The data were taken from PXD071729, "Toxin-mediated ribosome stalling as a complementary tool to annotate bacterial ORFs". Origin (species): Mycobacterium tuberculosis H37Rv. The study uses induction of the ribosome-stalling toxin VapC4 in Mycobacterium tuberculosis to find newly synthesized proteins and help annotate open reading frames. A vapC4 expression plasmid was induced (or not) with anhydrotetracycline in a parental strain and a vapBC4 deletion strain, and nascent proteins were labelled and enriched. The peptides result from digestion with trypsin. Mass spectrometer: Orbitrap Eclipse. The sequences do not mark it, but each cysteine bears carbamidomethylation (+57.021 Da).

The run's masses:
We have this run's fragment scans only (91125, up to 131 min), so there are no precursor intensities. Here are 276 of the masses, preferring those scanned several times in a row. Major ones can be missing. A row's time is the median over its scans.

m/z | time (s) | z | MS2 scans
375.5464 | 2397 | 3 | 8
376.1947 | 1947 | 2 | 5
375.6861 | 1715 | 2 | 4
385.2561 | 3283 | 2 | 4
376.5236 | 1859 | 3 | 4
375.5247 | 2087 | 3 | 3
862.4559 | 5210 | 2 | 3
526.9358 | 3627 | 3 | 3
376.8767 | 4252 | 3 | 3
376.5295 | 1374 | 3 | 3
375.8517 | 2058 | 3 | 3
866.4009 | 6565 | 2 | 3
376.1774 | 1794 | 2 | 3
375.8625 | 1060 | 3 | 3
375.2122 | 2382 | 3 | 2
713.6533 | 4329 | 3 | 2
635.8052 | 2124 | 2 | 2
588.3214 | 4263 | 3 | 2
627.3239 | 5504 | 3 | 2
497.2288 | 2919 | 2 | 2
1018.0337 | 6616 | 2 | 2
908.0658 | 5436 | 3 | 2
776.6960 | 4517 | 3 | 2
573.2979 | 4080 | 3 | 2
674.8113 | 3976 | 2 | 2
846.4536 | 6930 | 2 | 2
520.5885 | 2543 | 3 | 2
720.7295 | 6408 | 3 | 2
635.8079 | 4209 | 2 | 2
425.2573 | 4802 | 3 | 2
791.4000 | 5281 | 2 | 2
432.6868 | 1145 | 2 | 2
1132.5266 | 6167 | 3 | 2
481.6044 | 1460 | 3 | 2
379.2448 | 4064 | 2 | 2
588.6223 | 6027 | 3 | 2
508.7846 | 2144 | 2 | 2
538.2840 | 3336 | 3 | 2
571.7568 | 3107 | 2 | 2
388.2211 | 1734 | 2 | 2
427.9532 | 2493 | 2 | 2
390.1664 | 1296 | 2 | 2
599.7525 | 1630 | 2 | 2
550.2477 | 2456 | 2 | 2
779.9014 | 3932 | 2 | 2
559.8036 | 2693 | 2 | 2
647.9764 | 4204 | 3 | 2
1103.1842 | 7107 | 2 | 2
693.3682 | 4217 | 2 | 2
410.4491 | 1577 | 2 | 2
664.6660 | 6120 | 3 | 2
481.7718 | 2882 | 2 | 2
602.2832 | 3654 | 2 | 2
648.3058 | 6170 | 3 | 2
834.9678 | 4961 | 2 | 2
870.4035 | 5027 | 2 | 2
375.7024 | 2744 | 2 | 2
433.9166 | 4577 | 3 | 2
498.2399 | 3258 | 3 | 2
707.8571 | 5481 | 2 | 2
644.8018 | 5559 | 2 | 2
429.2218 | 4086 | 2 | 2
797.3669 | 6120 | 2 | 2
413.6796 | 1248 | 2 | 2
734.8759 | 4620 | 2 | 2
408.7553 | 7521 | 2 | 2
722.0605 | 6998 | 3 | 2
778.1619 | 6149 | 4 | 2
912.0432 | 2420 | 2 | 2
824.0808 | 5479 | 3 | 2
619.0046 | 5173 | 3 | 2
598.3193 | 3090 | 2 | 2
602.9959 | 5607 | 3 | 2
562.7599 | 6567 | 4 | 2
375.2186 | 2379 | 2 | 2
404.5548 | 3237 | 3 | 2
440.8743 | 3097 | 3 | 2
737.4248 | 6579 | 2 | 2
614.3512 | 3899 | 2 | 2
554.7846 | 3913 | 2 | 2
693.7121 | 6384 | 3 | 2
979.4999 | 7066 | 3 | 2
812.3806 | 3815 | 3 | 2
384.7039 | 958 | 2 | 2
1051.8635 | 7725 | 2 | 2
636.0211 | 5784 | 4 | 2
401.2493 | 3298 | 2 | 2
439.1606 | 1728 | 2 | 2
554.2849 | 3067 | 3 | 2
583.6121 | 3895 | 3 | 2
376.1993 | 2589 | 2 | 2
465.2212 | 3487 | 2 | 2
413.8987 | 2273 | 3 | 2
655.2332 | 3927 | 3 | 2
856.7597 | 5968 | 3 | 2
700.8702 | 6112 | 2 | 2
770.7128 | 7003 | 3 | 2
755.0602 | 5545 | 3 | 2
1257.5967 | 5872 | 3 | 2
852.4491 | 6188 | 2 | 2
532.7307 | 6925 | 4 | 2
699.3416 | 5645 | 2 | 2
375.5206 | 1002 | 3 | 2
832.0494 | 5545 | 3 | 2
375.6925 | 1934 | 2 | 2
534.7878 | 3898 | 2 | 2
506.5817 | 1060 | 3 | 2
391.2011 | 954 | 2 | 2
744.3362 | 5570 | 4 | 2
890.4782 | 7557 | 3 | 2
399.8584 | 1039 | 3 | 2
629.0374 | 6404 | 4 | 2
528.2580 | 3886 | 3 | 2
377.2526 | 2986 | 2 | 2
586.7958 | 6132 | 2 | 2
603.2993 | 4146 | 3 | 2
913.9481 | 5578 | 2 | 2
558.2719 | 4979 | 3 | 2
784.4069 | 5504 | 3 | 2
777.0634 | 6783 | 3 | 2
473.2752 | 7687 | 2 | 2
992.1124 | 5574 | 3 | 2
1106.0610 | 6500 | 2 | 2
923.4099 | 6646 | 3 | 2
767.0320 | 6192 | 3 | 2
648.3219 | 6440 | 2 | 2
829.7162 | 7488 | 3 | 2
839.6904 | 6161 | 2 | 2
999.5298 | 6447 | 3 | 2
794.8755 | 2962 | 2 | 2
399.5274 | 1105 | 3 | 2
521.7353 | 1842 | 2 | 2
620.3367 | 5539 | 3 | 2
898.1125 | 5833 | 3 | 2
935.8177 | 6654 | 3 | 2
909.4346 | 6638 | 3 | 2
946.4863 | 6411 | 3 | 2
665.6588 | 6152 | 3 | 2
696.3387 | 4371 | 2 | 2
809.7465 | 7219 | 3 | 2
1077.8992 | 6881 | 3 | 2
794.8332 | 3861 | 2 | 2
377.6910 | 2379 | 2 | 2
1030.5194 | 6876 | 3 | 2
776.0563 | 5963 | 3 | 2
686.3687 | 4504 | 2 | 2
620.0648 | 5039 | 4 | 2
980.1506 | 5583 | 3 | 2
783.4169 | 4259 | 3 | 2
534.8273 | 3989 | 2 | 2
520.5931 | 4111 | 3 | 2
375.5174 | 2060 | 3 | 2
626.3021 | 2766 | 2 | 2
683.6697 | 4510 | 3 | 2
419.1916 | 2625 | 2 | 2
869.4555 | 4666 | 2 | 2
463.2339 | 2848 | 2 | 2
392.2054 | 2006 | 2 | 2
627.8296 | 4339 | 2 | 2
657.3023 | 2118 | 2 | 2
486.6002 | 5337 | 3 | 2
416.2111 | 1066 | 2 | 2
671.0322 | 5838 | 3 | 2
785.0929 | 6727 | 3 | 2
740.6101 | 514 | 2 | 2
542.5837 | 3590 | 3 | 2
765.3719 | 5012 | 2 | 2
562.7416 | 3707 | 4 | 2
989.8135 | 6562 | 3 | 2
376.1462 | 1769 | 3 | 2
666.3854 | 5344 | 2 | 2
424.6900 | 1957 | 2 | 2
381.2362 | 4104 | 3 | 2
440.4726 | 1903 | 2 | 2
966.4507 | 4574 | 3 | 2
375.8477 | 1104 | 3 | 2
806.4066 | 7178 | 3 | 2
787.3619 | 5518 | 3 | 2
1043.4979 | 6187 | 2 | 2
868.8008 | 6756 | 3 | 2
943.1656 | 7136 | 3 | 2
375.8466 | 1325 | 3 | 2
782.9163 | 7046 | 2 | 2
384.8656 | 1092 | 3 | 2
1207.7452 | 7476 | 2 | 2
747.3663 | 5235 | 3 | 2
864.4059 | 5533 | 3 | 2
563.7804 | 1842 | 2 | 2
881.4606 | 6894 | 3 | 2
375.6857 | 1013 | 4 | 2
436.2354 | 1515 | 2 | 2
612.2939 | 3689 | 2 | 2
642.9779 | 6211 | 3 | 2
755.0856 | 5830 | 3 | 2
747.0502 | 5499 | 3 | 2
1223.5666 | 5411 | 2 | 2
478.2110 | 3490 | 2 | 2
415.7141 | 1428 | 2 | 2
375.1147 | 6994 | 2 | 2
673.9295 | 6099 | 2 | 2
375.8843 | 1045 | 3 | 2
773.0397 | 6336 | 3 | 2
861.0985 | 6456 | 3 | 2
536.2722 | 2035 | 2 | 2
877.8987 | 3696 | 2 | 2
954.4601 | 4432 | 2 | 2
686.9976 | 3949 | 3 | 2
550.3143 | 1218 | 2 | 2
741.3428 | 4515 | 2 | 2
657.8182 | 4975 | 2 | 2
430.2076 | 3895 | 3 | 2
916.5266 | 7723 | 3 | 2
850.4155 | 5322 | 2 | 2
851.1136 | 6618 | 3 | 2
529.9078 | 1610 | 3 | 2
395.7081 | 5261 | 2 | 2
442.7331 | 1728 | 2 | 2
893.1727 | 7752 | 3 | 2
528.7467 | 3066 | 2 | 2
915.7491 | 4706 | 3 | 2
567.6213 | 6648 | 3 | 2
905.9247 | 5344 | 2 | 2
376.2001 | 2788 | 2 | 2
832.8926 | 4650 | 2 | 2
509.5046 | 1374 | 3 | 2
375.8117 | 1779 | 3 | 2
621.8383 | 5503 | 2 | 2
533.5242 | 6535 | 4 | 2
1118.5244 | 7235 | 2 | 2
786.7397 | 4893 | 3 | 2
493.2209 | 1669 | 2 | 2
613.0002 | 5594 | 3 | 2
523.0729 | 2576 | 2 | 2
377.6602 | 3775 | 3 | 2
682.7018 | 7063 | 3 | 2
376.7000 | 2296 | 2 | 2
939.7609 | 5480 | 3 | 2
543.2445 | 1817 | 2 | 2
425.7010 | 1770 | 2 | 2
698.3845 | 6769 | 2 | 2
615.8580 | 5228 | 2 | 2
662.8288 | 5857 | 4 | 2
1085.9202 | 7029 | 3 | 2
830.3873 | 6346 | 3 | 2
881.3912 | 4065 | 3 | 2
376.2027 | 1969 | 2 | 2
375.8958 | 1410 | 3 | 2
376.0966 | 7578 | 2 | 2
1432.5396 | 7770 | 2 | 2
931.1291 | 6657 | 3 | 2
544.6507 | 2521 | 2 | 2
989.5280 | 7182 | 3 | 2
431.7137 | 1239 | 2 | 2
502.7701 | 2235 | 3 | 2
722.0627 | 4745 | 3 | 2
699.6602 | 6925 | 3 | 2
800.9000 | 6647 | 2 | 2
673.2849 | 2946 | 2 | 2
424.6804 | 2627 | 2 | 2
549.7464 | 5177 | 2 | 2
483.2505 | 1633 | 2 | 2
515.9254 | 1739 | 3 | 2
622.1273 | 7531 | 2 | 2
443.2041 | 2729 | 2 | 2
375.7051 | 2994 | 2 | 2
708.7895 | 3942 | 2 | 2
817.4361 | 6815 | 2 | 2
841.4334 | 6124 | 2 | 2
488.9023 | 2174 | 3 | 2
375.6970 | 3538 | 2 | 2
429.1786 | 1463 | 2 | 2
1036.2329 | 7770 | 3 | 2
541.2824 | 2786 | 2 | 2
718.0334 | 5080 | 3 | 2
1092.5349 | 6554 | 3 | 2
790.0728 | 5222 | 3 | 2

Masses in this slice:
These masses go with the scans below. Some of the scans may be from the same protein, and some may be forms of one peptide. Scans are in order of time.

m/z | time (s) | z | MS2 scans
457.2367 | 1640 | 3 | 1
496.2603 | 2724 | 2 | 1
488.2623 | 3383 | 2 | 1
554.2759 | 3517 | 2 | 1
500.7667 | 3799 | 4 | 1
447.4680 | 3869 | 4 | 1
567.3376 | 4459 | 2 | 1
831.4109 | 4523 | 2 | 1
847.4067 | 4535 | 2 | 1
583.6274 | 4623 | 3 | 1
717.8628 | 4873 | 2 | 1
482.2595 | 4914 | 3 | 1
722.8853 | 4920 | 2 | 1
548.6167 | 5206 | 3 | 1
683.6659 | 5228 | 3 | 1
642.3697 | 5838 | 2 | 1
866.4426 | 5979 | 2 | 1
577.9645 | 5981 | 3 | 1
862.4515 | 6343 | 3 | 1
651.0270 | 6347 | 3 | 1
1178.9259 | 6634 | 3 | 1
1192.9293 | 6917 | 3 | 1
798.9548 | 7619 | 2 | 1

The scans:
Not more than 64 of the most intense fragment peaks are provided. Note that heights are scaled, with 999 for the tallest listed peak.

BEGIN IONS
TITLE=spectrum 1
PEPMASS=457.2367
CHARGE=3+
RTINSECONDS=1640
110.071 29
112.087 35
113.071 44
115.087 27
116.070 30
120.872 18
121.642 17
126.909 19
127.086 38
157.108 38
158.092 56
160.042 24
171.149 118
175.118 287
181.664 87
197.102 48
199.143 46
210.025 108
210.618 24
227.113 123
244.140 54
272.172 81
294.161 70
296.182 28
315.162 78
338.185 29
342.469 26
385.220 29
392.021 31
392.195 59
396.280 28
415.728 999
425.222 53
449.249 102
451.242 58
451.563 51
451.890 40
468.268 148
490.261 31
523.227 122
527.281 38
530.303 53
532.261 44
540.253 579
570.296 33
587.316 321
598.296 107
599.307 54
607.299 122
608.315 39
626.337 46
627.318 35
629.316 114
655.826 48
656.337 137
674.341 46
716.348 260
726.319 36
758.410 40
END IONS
Hits:
1) RGPGGDSRPSLDR (prob. 99%)
From: Carotenoid cleavage oxygenase (Rv0654, P9WPR5)
Fragment annotation: 175.118 is y1, 490.261 is y4, 587.316 is y5, 294.161 is y5++, 415.728 is y7++, 607.299 is y12++, 425.222 is b5, 540.253 is b6, 392.195 is b8++, 598.296 is b12++, 157.108 is y1-H2O, 158.092 is y1-NH3, 385.220 is y3-H2O, 570.296 is y5-NH3, 197.102 is b2-NH3, 523.227 is b6-NH3, 532.261 is b11-NH3++, 451.563 is precursor-NH3+++, 244.140 is int. SR, 112.087 is imm(R-NH3)

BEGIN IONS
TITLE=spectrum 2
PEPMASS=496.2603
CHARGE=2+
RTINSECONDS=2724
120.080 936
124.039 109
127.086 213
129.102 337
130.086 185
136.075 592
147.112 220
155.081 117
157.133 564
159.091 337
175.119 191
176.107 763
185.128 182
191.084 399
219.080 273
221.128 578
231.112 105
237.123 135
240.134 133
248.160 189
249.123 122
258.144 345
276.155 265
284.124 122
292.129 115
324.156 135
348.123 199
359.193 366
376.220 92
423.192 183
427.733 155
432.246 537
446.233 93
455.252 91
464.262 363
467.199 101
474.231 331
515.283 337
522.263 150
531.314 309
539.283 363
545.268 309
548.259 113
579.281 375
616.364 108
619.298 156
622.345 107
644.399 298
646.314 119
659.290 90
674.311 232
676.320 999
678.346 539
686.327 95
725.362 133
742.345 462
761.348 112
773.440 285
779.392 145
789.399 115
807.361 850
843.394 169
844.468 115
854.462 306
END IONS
Hits:
1) M(ox)AELVGVEK (prob. 99%)
From: Possible protease IV SppA (Endopeptidase IV) (Signal peptide peptidase) (sppA, P95072)
Fragment annotation: 147.112 is y1, 276.155 is y2, 432.246 is y4, 531.314 is y5, 644.399 is y6, 773.440 is y7, 219.080 is b2, 348.123 is b3, 129.102 is y1-H2O, 130.086 is y1-NH3, 258.144 is y2-H2O, 155.081 is b2-CH4SO, 284.124 is b3-CH4SO, 191.084 is a2, 464.262 is precursor-CH4SO++
Probably mixed in: SRTEAESWYQTK (3+, m/z 495.90): 248.160 is y2, 376.220 is y3, 474.231 is b4, 539.283 is y4, 545.268 is b5, 674.311 is b6, 725.362 is y5

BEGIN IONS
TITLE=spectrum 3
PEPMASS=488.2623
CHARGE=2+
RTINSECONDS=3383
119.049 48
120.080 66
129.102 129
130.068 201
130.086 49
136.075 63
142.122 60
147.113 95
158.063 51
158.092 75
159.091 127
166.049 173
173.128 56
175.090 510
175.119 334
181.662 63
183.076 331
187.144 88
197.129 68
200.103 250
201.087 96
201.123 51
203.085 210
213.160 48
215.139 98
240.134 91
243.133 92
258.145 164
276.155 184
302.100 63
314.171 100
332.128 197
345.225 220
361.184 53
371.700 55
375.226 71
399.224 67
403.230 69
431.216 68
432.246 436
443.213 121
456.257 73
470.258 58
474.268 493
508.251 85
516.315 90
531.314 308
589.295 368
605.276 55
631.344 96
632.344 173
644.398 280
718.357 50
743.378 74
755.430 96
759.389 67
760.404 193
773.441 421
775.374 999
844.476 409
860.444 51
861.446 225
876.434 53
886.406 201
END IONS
Compared with scan 2, the neutral mass is about 16.00 Da lighter. The peaks in common include scan 2's y1, y2, y4, y5, y6 and y7. Shifted by that mass: scan 2's b2 to 203.085, b3 to 332.128.
Hits:
1) MAELVGVEK (prob. 99%)
From: Possible protease IV SppA (Endopeptidase IV) (Signal peptide peptidase) (sppA, P95072)
Fragment annotation: 147.113 is y1, 276.155 is y2, 375.226 is y3, 432.246 is y4, 531.314 is y5, 644.398 is y6, 773.441 is y7, 844.476 is y8, 203.085 is b2, 332.128 is b3, 129.102 is y1-H2O, 130.086 is y1-NH3, 258.145 is y2-H2O, 755.430 is y7-H2O, 175.090 is a2, 314.171 is int. AEL, 399.224 is int. ELVG
Probably mixed in: ITQDLLDR (2+, m/z 487.27): 175.119 is y1, 215.139 is b2, 403.230 is y3, 516.315 is y4, 631.344 is y5, 860.444 is y7

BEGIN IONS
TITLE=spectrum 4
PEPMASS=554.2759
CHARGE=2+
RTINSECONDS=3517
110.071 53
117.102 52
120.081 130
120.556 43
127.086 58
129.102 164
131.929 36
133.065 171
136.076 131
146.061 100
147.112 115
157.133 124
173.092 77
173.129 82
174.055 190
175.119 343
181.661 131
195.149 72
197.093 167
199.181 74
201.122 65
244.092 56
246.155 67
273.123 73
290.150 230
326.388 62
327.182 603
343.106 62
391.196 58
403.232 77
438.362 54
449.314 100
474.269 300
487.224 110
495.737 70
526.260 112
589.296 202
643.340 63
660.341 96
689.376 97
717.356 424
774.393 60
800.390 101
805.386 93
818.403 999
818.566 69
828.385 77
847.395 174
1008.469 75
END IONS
Hits:
1) VW(kyn)TGADALDR (prob. 90%)
From: Possible protease IV SppA (Endopeptidase IV) (Signal peptide peptidase) (sppA, P95072)
Fragment annotation: 175.119 is y1, 403.232 is y3, 474.269 is y4, 589.296 is y5, 660.341 is y6, 717.356 is y7, 1008.469 is y9, 290.150 is b2, 391.196 is b3, 818.403 is b8, 273.123 is y2-NH3, 495.737 is y9-H2O++, 800.390 is b8-H2O, 244.092 is int. GAD

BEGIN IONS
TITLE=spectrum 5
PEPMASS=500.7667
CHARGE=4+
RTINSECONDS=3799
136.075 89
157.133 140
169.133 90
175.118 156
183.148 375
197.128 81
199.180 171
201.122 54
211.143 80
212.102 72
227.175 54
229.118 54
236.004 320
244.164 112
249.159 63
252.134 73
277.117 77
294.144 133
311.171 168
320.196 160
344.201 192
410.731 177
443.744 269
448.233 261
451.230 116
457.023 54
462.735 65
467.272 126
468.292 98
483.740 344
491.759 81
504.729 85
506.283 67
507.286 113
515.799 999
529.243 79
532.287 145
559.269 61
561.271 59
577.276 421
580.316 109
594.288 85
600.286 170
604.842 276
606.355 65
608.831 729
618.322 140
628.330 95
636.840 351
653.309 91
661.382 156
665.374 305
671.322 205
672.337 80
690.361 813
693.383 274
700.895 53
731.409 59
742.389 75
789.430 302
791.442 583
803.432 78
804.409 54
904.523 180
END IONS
Hits:
1) TPAVCAALGEPISARPHPR (prob. 99%)
From: Carotenoid cleavage oxygenase (Rv0654, P9WPR5)
Fragment annotation: 175.118 is y1, 506.283 is y4, 410.731 is y7++, 467.272 is y8++, 515.799 is y9++, 344.201 is y9+++, 580.316 is y10++, 608.831 is y11++, 665.374 is y12++, 700.895 is y13++, 529.243 is b5, 600.286 is b6, 671.322 is b7, 803.432 is y7-NH3, 507.286 is y9-NH3++, 252.134 is b3-H2O, 653.309 is b7-H2O

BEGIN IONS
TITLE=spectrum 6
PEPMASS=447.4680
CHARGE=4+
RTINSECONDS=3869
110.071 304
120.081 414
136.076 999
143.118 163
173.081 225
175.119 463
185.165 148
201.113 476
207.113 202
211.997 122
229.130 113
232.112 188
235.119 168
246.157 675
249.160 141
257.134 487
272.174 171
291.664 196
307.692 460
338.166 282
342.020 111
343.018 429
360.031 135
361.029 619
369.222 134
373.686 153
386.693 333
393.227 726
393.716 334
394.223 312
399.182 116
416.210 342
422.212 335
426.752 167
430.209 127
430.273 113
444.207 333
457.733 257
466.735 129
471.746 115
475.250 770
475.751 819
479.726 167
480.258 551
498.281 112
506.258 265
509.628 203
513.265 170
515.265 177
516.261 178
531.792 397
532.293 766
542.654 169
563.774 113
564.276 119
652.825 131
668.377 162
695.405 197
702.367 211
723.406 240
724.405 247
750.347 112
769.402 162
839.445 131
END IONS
Hits:
1) DPHTGELHAVSYSFAR (prob. 90%)
From: Carotenoid cleavage oxygenase (Rv0654, P9WPR5)
Fragment annotation: 175.119 is y1, 246.157 is y2, 393.227 is y3, 480.258 is y4, 750.347 is b7, 444.207 is b8++, 479.726 is b9++, 229.130 is y2-NH3, 563.774 is b11-H2O++, 110.071 is imm(H), 120.081 is imm(F), 136.076 is imm(Y), 564.276 is b11-H2O++ iso1

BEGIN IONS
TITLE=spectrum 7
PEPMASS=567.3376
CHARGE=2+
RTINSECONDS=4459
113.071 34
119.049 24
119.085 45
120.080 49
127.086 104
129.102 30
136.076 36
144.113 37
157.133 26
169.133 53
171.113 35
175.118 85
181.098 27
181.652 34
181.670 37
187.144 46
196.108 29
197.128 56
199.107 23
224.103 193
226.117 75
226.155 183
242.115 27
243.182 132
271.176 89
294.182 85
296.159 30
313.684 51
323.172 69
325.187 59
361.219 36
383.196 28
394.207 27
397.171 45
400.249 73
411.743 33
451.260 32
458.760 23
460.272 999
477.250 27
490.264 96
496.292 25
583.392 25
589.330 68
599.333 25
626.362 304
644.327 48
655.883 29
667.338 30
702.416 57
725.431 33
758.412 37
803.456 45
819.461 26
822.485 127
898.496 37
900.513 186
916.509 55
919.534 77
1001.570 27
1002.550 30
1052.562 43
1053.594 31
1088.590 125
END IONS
Hits:
1) LTPPVPSIPGR (prob. 99%)
From: Possible protease IV SppA (Endopeptidase IV) (Signal peptide peptidase) (sppA, P95072)
Fragment annotation: 175.118 is y1, 626.362 is y6, 313.684 is y6++, 725.431 is y7, 822.485 is y8, 411.743 is y8++, 919.534 is y9, 460.272 is y9++, 451.260 is y9-H2O++, 197.128 is b2-H2O, 294.182 is b3-H2O, 187.144 is a2, 171.113 is int. TP-CO, 181.098 is int. TP-H2O, 199.107 is int. TP, 296.159 is int. TPP

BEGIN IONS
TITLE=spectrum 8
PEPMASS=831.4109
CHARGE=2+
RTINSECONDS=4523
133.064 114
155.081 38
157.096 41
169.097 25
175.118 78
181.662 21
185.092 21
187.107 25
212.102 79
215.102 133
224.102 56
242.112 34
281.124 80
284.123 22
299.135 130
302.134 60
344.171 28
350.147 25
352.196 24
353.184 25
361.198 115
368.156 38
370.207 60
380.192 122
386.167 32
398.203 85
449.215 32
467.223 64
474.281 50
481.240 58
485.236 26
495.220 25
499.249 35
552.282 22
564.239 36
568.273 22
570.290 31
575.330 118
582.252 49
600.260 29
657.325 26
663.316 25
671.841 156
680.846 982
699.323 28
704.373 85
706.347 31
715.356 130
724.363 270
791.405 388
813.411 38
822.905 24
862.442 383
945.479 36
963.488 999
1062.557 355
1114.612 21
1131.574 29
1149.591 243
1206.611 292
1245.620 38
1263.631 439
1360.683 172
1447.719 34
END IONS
Hits:
1) VDSPGGSVTASETIWR (prob. 99%)
From: Possible protease IV SppA (Endopeptidase IV) (Signal peptide peptidase) (sppA, P95072)
Fragment annotation: 175.118 is y1, 361.198 is y2, 474.281 is y3, 575.330 is y4, 704.373 is y5, 791.405 is y6, 862.442 is y7, 963.488 is y8, 1062.557 is y9, 1149.591 is y10, 1206.611 is y11, 1263.631 is y12, 1360.683 is y13, 680.846 is y13++, 1447.719 is y14, 724.363 is y14++, 215.102 is b2, 302.134 is b3, 600.260 is b7, 699.323 is b8, 344.171 is y2-NH3, 945.479 is y8-H2O, 1131.574 is y10-H2O, 1245.620 is y12-H2O, 671.841 is y13-H2O++, 715.356 is y14-H2O++, 284.123 is b3-H2O, 495.220 is b6-H2O, 582.252 is b7-H2O, 187.107 is a2, 155.081 is int. PG, 157.096 is int. SP-CO, 185.092 is int. SP, 212.102 is int. PGG, 224.102 is int. SPG-H2O, 242.112 is int. SPG, 299.135 is int. SPGG, 398.203 is int. PGGSV, 499.249 is int. PGGSVT

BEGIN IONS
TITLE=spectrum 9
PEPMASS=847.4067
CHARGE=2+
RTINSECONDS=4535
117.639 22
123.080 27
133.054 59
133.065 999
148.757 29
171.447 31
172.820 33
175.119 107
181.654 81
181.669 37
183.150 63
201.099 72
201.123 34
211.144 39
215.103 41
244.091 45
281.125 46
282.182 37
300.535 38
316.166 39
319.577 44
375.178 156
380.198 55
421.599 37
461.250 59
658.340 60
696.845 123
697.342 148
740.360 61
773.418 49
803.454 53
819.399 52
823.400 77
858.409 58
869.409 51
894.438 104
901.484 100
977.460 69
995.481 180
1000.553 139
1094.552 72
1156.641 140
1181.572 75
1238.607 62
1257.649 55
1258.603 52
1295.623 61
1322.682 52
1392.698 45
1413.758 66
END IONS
Against scan 8, the neutral mass is about 31.99 Da heavier. Recurring here: scan 8's b2 and y1. Shifted by that mass: scan 8's y6 to 823.400, y7 to 894.438, y8 to 995.481, y9 to 1094.552, y10 to 1181.572.
Hits:
1) VDSPGGSVTASETIW(diox)R (prob. 85%)
From: Possible protease IV SppA (Endopeptidase IV) (Signal peptide peptidase) (sppA, P95072)
Fragment annotation: 175.119 is y1, 823.400 is y6, 894.438 is y7, 995.481 is y8, 1094.552 is y9, 1181.572 is y10, 1238.607 is y11, 1295.623 is y12, 696.845 is y13++, 740.360 is y14++, 215.103 is b2, 375.178 is y2-H2O, 697.342 is y13++ iso1

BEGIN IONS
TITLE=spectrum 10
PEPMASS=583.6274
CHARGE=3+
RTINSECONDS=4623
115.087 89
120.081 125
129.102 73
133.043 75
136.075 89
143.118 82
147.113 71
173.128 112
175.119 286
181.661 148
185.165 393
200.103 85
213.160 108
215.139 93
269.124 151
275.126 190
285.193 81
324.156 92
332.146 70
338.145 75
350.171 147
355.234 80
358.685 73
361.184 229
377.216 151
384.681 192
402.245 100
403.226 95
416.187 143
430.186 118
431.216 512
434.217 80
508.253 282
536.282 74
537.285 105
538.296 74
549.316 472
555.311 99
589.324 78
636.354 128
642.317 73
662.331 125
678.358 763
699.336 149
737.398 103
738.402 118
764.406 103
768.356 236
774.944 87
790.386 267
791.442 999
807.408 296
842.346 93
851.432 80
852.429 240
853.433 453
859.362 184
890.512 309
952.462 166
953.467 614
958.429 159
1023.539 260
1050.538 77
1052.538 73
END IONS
Hits:
1) HHGVPNGCVLEFNLR (prob. 99%)
From: Possible protease IV SppA (Endopeptidase IV) (Signal peptide peptidase) (sppA, P95072)
Fragment annotation: 175.119 is y1, 402.245 is y3, 549.316 is y4, 678.358 is y5, 791.442 is y6, 890.512 is y7, 1050.538 is y8, 275.126 is b2, 332.146 is b3, 431.216 is b4, 642.317 is b6, 699.336 is b7, 350.171 is b7++, 859.362 is b8, 430.186 is b8++, 958.429 is b9, 185.165 is int. VL-CO, 213.160 is int. VL, 269.124 is int. PNG, 120.081 is imm(F), 133.043 is imm(C(cam))

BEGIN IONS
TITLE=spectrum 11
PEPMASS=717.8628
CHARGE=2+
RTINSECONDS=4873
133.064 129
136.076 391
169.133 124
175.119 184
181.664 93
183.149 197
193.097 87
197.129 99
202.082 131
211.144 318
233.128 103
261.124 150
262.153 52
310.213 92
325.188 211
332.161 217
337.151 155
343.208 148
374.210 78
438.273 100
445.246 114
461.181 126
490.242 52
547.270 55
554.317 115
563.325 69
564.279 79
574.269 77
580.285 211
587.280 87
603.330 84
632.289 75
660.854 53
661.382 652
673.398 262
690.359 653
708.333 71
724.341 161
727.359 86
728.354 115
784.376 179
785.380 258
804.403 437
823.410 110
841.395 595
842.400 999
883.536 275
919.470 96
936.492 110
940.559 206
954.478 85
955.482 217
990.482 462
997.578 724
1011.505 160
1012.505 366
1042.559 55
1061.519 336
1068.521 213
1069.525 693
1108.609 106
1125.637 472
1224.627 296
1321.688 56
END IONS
Hits:
1) LPYAWNPSYPAR (prob. 99%)
From: Carotenoid cleavage oxygenase (Rv0654, P9WPR5)
Fragment annotation: 175.119 is y1, 343.208 is y3, 690.359 is y6, 804.403 is y7, 990.482 is y8, 1061.519 is y9, 211.144 is b2, 374.210 is b3, 445.246 is b4, 727.359 is b6-H2O, 183.149 is a2, 332.161 is int. PYA, 632.289 is int. PYAWN, 136.076 is imm(Y)
Probably mixed in: IPVQGGPIGGIAISR (2+, m/z 717.93): 262.153 is y2, 310.213 is b3, 438.273 is b4, 673.398 is y7, 883.536 is y9, 940.559 is y10, 997.578 is y11, 1125.637 is y12

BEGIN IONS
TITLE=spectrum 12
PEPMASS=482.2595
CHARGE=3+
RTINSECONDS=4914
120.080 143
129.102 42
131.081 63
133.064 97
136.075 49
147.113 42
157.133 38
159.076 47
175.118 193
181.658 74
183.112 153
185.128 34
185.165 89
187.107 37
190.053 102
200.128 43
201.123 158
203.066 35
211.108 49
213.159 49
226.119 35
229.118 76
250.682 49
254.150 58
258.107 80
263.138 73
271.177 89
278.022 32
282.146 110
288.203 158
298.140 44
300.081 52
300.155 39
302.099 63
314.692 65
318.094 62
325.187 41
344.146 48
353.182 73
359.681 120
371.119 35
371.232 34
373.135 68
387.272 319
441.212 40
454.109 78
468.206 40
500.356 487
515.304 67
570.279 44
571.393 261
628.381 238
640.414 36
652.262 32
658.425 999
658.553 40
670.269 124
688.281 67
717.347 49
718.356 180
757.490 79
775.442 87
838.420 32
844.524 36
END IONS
Hits:
1) EVAADDSVSAIVLR (prob. 99%)
From: Possible protease IV SppA (Endopeptidase IV) (Signal peptide peptidase) (sppA, P95072)
Fragment annotation: 175.118 is y1, 288.203 is y2, 387.272 is y3, 500.356 is y4, 250.682 is y4++, 571.393 is y5, 658.425 is y6, 757.490 is y7, 844.524 is y8, 229.118 is b2, 300.155 is b3, 688.281 is b7, 271.177 is y2-NH3, 640.414 is y6-H2O, 211.108 is b2-H2O, 282.146 is b3-H2O, 353.182 is b4-H2O, 468.206 is b5-H2O, 670.269 is b7-H2O, 201.123 is a2, 131.081 is int. SA-CO, 157.133 is int. AI-CO, 159.076 is int. SA, 185.128 is int. AI, 185.165 is int. IV-CO, 187.107 is int. SV, 203.066 is int. DS, 213.159 is int. IV, 258.107 is int. AAD, 300.081 is int. DDS-H2O, 302.099 is int. ADD, 318.094 is int. DDS, 373.135 is int. AADD

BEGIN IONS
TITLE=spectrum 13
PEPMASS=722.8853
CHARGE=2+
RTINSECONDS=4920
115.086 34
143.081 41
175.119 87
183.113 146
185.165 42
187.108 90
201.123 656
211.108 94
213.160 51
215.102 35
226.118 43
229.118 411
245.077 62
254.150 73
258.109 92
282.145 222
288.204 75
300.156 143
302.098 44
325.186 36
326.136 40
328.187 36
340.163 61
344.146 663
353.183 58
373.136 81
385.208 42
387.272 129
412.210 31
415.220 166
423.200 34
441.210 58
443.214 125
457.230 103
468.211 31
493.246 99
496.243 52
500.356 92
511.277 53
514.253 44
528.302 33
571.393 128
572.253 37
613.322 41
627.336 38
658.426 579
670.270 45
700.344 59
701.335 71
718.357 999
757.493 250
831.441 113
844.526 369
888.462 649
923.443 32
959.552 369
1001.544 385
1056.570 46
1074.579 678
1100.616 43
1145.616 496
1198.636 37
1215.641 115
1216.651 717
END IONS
Same neutral mass as scan 12, at another charge and at about the same time. Shared peaks include that scan's y1, y2, y3, y4, y5, y6, y7 and y8.
Hits:
1) EVAADDSVSAIVLR (prob. 99%)
From: Possible protease IV SppA (Endopeptidase IV) (Signal peptide peptidase) (sppA, P95072)
Fragment annotation: 175.119 is y1, 288.204 is y2, 387.272 is y3, 500.356 is y4, 571.393 is y5, 658.426 is y6, 757.493 is y7, 844.526 is y8, 959.552 is y9, 1074.579 is y10, 1145.616 is y11, 1216.651 is y12, 229.118 is b2, 300.156 is b3, 1056.570 is y10-H2O, 1198.636 is y12-H2O, 211.108 is b2-H2O, 282.145 is b3-H2O, 353.183 is b4-H2O, 468.211 is b5-H2O, 670.270 is b7-H2O, 201.123 is a2, 115.086 is int. AA-CO, 143.081 is int. AA, 185.165 is int. IV-CO, 187.108 is int. SV, 213.160 is int. IV, 258.109 is int. AAD, 302.098 is int. ADD, 373.136 is int. AADD
Probably mixed in: VEDVLGLPQNTMK (2+, m/z 722.38): 344.146 is b3, 443.214 is b4, 493.246 is y4, 613.322 is b6, 718.357 is y6, 831.441 is y7, 888.462 is y8, 1001.544 is y9, 1100.616 is y10, 1215.641 is y11

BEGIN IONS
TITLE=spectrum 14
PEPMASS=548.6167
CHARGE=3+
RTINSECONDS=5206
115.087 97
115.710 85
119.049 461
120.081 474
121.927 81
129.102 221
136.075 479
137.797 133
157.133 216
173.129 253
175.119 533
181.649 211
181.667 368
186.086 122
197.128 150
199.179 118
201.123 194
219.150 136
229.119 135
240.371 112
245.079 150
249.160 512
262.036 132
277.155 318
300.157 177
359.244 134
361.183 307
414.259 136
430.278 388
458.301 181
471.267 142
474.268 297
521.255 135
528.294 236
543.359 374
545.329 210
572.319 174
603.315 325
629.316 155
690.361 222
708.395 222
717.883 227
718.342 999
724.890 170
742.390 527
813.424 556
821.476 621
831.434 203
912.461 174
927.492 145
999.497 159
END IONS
Hits:
1) SRNIGVDALDELADR (prob. 99%)
From: Possible protease IV SppA (Endopeptidase IV) (Signal peptide peptidase) (sppA, P95072)
Fragment annotation: 175.119 is y1, 361.183 is y3, 474.268 is y4, 603.315 is y5, 718.342 is y6, 831.434 is y7, 471.267 is b4, 528.294 is b5, 742.390 is b7, 813.424 is b8, 229.119 is y4-NH3++, 999.497 is y9-H2O, 300.157 is int. DAL
Probably mixed in: YLLYSPLTK (2+, m/z 549.32): 277.155 is b2, 458.301 is y4, 545.329 is y5, 708.395 is y6, 821.476 is y7

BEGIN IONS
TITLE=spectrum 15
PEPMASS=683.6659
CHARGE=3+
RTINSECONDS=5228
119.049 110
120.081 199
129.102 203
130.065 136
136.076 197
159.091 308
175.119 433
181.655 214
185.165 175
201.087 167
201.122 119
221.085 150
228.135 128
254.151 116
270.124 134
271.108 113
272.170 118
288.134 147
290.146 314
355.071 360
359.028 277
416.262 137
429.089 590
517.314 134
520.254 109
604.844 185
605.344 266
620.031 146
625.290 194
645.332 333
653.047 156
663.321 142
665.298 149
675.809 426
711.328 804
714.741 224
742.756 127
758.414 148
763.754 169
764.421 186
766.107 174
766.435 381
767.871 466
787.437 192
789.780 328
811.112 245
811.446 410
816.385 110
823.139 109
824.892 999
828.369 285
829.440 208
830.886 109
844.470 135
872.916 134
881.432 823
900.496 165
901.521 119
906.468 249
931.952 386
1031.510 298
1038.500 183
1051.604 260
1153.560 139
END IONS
Hits:
1) WTINLATGAVTAECRDDR (prob. 99%)
From: Carotenoid cleavage oxygenase (Rv0654, P9WPR5)
Fragment annotation: 175.119 is y1, 290.146 is y2, 625.290 is y11++, 675.809 is y12++, 711.328 is y13++, 767.871 is y14++, 824.892 is y15++, 881.432 is y16++, 931.952 is y17++, 288.134 is b2, 816.385 is y15-NH3++, 872.916 is y16-NH3++, 270.124 is b2-H2O, 228.135 is int. GAV, 159.091 is imm(W)
Probably mixed in: TYKPYGPVLSDAINDQLR (3+, m/z 684.03): 416.262 is y3, 645.332 is y5, 758.414 is y6, 906.468 is b8, 1031.510 is y9

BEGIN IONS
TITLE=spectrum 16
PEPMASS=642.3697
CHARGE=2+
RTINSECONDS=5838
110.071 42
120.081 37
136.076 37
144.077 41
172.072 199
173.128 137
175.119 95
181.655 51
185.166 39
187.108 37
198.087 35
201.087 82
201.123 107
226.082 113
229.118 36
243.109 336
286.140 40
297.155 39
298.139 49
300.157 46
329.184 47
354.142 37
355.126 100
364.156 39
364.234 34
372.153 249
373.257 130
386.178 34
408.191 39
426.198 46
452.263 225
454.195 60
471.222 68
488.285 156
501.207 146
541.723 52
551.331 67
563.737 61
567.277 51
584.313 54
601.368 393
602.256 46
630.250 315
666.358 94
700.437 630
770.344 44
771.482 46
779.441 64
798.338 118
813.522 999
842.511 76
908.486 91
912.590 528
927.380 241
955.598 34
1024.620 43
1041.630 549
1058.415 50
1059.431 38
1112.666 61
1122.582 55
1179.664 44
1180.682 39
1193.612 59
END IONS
Hits:
1) NGAEVLVLDVVR (prob. 99%)
From: Carotenoid cleavage oxygenase (Rv0654, P9WPR5)
Fragment annotation: 175.119 is y1, 373.257 is y3, 488.285 is y4, 601.368 is y5, 700.437 is y6, 813.522 is y7, 912.590 is y8, 1041.630 is y9, 1112.666 is y10, 172.072 is b2, 243.109 is b3, 372.153 is b4, 471.222 is b5, 226.082 is b3-NH3, 354.142 is b4-H2O, 355.126 is b4-NH3, 454.195 is b5-NH3, 567.277 is b6-NH3, 144.077 is a2, 201.087 is int. AE, 201.123 is int. EV-CO, 229.118 is int. EV, 300.157 is int. AEV
Probably mixed in: RNDDEPAEMLSIADVEIDVPAHK (4+, m/z 641.81): 386.178 is b3, 452.263 is y4, 501.207 is b4, 551.331 is y5, 630.250 is b5, 666.358 is y6, 779.441 is y7, 798.338 is b7, 908.486 is y8, 927.380 is b8, 1122.582 is y10, 1193.612 is y11

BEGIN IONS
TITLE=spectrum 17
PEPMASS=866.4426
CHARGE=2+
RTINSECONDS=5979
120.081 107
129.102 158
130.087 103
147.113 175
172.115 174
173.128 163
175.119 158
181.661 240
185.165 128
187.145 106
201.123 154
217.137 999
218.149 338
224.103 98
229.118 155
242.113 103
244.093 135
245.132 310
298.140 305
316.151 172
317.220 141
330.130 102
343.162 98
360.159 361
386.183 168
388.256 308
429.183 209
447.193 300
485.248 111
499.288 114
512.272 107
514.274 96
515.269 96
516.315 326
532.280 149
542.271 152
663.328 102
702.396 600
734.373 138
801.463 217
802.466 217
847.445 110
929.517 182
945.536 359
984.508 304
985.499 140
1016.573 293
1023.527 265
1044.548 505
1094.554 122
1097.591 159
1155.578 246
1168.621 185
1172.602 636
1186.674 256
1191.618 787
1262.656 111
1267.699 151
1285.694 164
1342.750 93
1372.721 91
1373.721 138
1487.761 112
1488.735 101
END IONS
Hits:
1) MLDSLQDQVWQAVAK (prob. 99%)
From: Possible protease IV SppA (Endopeptidase IV) (Signal peptide peptidase) (sppA, P95072)
Fragment annotation: 147.113 is y1, 218.149 is y2, 317.220 is y3, 388.256 is y4, 516.315 is y5, 702.396 is y6, 801.463 is y7, 929.517 is y8, 1044.548 is y9, 1172.602 is y10, 1285.694 is y11, 1372.721 is y12, 1487.761 is y13, 245.132 is b2, 360.159 is b3, 447.193 is b4, 129.102 is y1-H2O, 130.087 is y1-NH3, 201.123 is y2-NH3, 499.288 is y5-NH3, 1155.578 is y10-NH3, 429.183 is b4-H2O, 542.271 is b5-H2O, 217.137 is a2, 229.118 is int. LD, 244.093 is int. QD, 298.140 is int. LDS-H2O, 316.151 is int. LDS, 343.162 is int. DQV, 386.183 is int. WQA, 485.248 is int. VWQA, 802.466 is y7 iso1, 1373.721 is y12 iso1

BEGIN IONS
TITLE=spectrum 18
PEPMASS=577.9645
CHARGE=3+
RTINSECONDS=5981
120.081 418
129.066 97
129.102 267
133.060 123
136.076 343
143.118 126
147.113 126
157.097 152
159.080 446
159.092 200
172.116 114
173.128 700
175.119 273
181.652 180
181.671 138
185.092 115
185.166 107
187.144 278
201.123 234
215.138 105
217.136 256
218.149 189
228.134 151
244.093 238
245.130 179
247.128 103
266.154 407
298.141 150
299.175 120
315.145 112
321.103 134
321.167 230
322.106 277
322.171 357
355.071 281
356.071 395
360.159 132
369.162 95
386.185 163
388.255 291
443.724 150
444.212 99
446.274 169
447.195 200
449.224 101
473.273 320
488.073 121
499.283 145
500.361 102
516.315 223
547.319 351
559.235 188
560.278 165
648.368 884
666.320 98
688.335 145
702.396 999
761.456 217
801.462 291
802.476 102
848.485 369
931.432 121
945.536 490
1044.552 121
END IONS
Same neutral mass as scan 17, at another charge and at about the same time. Shared peaks include scan 17's b4, y1, y2, y4, y5, y6, y7 and y9.
Hits:
1) MLDSLQDQVWQAVAK (prob. 99%)
From: Possible protease IV SppA (Endopeptidase IV) (Signal peptide peptidase) (sppA, P95072)
Fragment annotation: 147.113 is y1, 218.149 is y2, 388.255 is y4, 516.315 is y5, 702.396 is y6, 801.462 is y7, 1044.552 is y9, 245.130 is b2, 360.159 is b3, 447.195 is b4, 560.278 is b5, 688.335 is b6, 931.432 is b8, 129.102 is y1-H2O, 201.123 is y2-NH3, 499.283 is y5-NH3, 217.136 is a2, 299.175 is int. QAV, 386.185 is int. WQA, 444.212 is int. DSLQ, 159.092 is imm(W)

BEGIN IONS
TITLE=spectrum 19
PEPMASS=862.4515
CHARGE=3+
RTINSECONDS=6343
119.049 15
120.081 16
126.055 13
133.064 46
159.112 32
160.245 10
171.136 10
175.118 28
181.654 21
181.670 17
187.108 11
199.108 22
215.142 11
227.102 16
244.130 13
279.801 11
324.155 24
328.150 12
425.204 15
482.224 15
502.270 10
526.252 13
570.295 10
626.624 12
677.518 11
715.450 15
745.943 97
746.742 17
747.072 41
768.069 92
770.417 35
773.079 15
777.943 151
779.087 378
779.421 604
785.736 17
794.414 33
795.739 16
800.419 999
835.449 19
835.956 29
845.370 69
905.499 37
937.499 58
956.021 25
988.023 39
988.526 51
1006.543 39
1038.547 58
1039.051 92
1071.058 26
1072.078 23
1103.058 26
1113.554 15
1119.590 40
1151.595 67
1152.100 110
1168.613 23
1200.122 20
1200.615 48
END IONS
Hits:
1) SVPPETTGFDPLTVLTGGGRPM(ox)ALR (prob. 90%)
From: Possible protease IV SppA (Endopeptidase IV) (Signal peptide peptidase) (sppA, P95072)
Fragment annotation: 175.118 is y1, 777.943 is y15++, 835.449 is y16++, 937.499 is y18++, 988.023 is y19++, 1038.547 is y20++, 1103.058 is y21++, 1151.595 is y22++, 768.069 is y22+++, 1200.122 is y23++, 800.419 is y23+++, 187.108 is b2, 745.943 is y15-CH4SO++, 905.499 is y18-CH4SO++, 956.021 is y19-CH4SO++, 1006.543 is y20-CH4SO++, 1119.590 is y22-CH4SO++, 159.112 is a2, 120.081 is imm(F), 835.956 is y16++ iso1, 988.526 is y19++ iso1, 1039.051 is y20++ iso1, 1152.100 is y22++ iso1, 1200.615 is y23++ iso1

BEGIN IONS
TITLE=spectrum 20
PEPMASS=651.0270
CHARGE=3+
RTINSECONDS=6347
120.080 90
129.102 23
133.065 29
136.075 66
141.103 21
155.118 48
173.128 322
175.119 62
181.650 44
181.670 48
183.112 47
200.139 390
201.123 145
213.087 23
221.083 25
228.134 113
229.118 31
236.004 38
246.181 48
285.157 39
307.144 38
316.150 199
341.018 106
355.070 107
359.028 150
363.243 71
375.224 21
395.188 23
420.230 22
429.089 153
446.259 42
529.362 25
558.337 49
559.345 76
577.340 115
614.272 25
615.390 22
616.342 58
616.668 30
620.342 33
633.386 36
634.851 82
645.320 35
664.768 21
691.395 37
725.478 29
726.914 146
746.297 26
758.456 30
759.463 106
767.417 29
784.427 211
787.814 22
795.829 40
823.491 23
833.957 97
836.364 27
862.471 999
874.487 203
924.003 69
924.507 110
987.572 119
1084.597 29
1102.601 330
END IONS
Hits:
1) NIGVDALDELADRAPLLR (prob. 99%)
From: Possible protease IV SppA (Endopeptidase IV) (Signal peptide peptidase) (sppA, P95072)
Fragment annotation: 175.119 is y1, 725.478 is y6, 363.243 is y6++, 577.340 is y10++, 634.851 is y11++, 691.395 is y12++, 726.914 is y13++, 784.427 is y14++, 833.957 is y15++, 862.471 is y16++, 228.134 is b2, 285.157 is b3, 200.139 is a2, 229.118 is int. LD
Probably mixed in: SLDLDSIIAEVK (2+, m/z 651.86): 201.123 is b2, 246.181 is y2, 316.150 is b3, 375.224 is y3, 446.259 is y4, 559.345 is y5, 759.463 is y7, 874.487 is y8, 987.572 is y9, 1102.601 is y10

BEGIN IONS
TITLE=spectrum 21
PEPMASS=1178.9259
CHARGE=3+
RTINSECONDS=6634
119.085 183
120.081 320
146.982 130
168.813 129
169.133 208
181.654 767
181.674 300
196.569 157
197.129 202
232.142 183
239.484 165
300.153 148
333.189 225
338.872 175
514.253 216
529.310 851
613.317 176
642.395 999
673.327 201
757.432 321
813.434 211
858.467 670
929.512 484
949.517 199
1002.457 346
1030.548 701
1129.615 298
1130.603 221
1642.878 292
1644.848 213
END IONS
Hits:
1) TTAQAAESQNPYLEGFLAPVSTEVTATDLPVTGR (prob. 90%)
From: Carotenoid cleavage oxygenase (Rv0654, P9WPR5)
Fragment annotation: 232.142 is y2, 333.189 is y3, 529.310 is y5, 642.395 is y6, 757.432 is y7, 858.467 is y8, 929.512 is y9, 1030.548 is y10, 1129.615 is y11, 1642.878 is y16, 673.327 is b7, 1002.457 is b10, 813.434 is y16-NH3++, 169.133 is int. PV-CO, 197.129 is int. PV, 514.253 is int. PVSTE, 120.081 is imm(F)

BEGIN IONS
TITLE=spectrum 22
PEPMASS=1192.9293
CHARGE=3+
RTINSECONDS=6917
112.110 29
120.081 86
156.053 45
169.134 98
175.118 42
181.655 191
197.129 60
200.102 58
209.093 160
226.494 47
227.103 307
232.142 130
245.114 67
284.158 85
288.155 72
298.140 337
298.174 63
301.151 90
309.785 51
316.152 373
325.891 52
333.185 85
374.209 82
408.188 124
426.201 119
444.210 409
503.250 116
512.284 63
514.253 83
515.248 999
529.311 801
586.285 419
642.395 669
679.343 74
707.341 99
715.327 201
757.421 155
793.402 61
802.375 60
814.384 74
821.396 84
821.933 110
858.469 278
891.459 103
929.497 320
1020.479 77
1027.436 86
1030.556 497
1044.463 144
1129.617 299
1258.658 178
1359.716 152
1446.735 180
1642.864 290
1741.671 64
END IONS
Against scan 21, this peptide measures about 42.01 Da heavier. Shared peaks include that scan's y5, y6, y7, y8, y9, y10, y11 and y16. Moved by the same mass: scan 21's b7 to 715.327, b10 to 1044.463.
Hits:
1) (ac)-TTAQAAESQNPYLEGFLAPVSTEVTATDLPVTGR (prob. 99%)
From: Carotenoid cleavage oxygenase (Rv0654, P9WPR5)
Fragment annotation: 175.118 is y1, 232.142 is y2, 333.185 is y3, 529.311 is y5, 642.395 is y6, 757.421 is y7, 858.469 is y8, 929.497 is y9, 1030.556 is y10, 1129.617 is y11, 1258.658 is y12, 1359.716 is y13, 1446.735 is y14, 1642.864 is y16, 821.933 is y16++, 245.114 is b2, 316.152 is b3, 444.210 is b4, 515.248 is b5, 586.285 is b6, 715.327 is b7, 1044.463 is b10, 512.284 is y5-NH3, 227.103 is b2-H2O, 298.140 is b3-H2O, 426.201 is b4-H2O, 1027.436 is b10-NH3, 288.155 is a3, 169.134 is int. PV-CO, 197.129 is int. PV, 200.102 is int. AQ, 298.174 is int. PVT, 301.151 is int. TAQ, 374.209 is int. PYL, 503.250 is int. PYLE, 514.253 is int. PVSTE, 707.341 is int. PYLEGF, 120.081 is imm(F)

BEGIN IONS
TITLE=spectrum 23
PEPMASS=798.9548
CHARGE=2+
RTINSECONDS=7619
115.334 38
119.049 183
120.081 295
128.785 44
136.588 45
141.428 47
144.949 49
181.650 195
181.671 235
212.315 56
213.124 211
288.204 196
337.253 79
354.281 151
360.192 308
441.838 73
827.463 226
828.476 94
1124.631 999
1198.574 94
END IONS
Hits:
1) (ac)-VAFLPSIPVVEDLR (prob. 90%)
From: Possible protease IV SppA (Endopeptidase IV) (Signal peptide peptidase) (sppA, P95072)
Fragment annotation: 288.204 is y2, 827.463 is y7, 1124.631 is y10, 213.124 is b2, 360.192 is b3, 120.081 is imm(F)

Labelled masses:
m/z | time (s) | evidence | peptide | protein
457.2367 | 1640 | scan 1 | RGPGGDSRPSLDR | Rv0654
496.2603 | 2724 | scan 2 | M(ox)AELVGVEK | sppA
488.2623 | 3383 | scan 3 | MAELVGVEK | sppA
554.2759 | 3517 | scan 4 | VW(kyn)TGADALDR | sppA
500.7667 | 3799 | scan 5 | TPAVCAALGEPISARPHPR | Rv0654
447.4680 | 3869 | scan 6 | DPHTGELHAVSYSFAR | Rv0654
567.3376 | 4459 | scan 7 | LTPPVPSIPGR | sppA
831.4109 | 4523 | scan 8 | VDSPGGSVTASETIWR | sppA
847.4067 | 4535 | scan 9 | VDSPGGSVTASETIW(diox)R | sppA
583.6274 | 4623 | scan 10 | HHGVPNGCVLEFNLR | sppA
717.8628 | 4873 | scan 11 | LPYAWNPSYPAR | Rv0654
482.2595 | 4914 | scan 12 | EVAADDSVSAIVLR | sppA
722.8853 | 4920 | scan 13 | EVAADDSVSAIVLR | sppA
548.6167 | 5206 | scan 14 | SRNIGVDALDELADR | sppA
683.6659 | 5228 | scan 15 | WTINLATGAVTAECRDDR | Rv0654
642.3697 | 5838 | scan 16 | NGAEVLVLDVVR | Rv0654
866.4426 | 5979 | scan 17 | MLDSLQDQVWQAVAK | sppA
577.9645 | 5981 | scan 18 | MLDSLQDQVWQAVAK | sppA
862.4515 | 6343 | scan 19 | SVPPETTGFDPLTVLTGGGRPM(ox)ALR | sppA
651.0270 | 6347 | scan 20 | NIGVDALDELADRAPLLR | sppA
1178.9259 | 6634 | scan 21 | TTAQAAESQNPYLEGFLAPVSTEVTATDLPVTGR | Rv0654
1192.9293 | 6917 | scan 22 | (ac)-TTAQAAESQNPYLEGFLAPVSTEVTATDLPVTGR | Rv0654
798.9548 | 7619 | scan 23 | (ac)-VAFLPSIPVVEDLR | sppA

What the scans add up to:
- Scans 1, 5, 6, 11, 15, 16, 21 and 22: 7 peptides of Carotenoid cleavage oxygenase (Rv0654, P9WPR5). These scans cover residues 2-35, 89-107, 166-181, 278-289, 324-335 and 345-375 of its 501 residues.
- Scans 2, 3, 4, 7, 8, 9, 10, 12, 13, 14, 17, 18, 19, 20 and 23: 11 peptides of Possible protease IV SppA (Endopeptidase IV) (Signal peptide peptidase) (sppA, P95072). These scans cover residues 25-38, 49-88, 220-254, 276-284, 316-326, 369-398 and 523-532 of its 623 residues.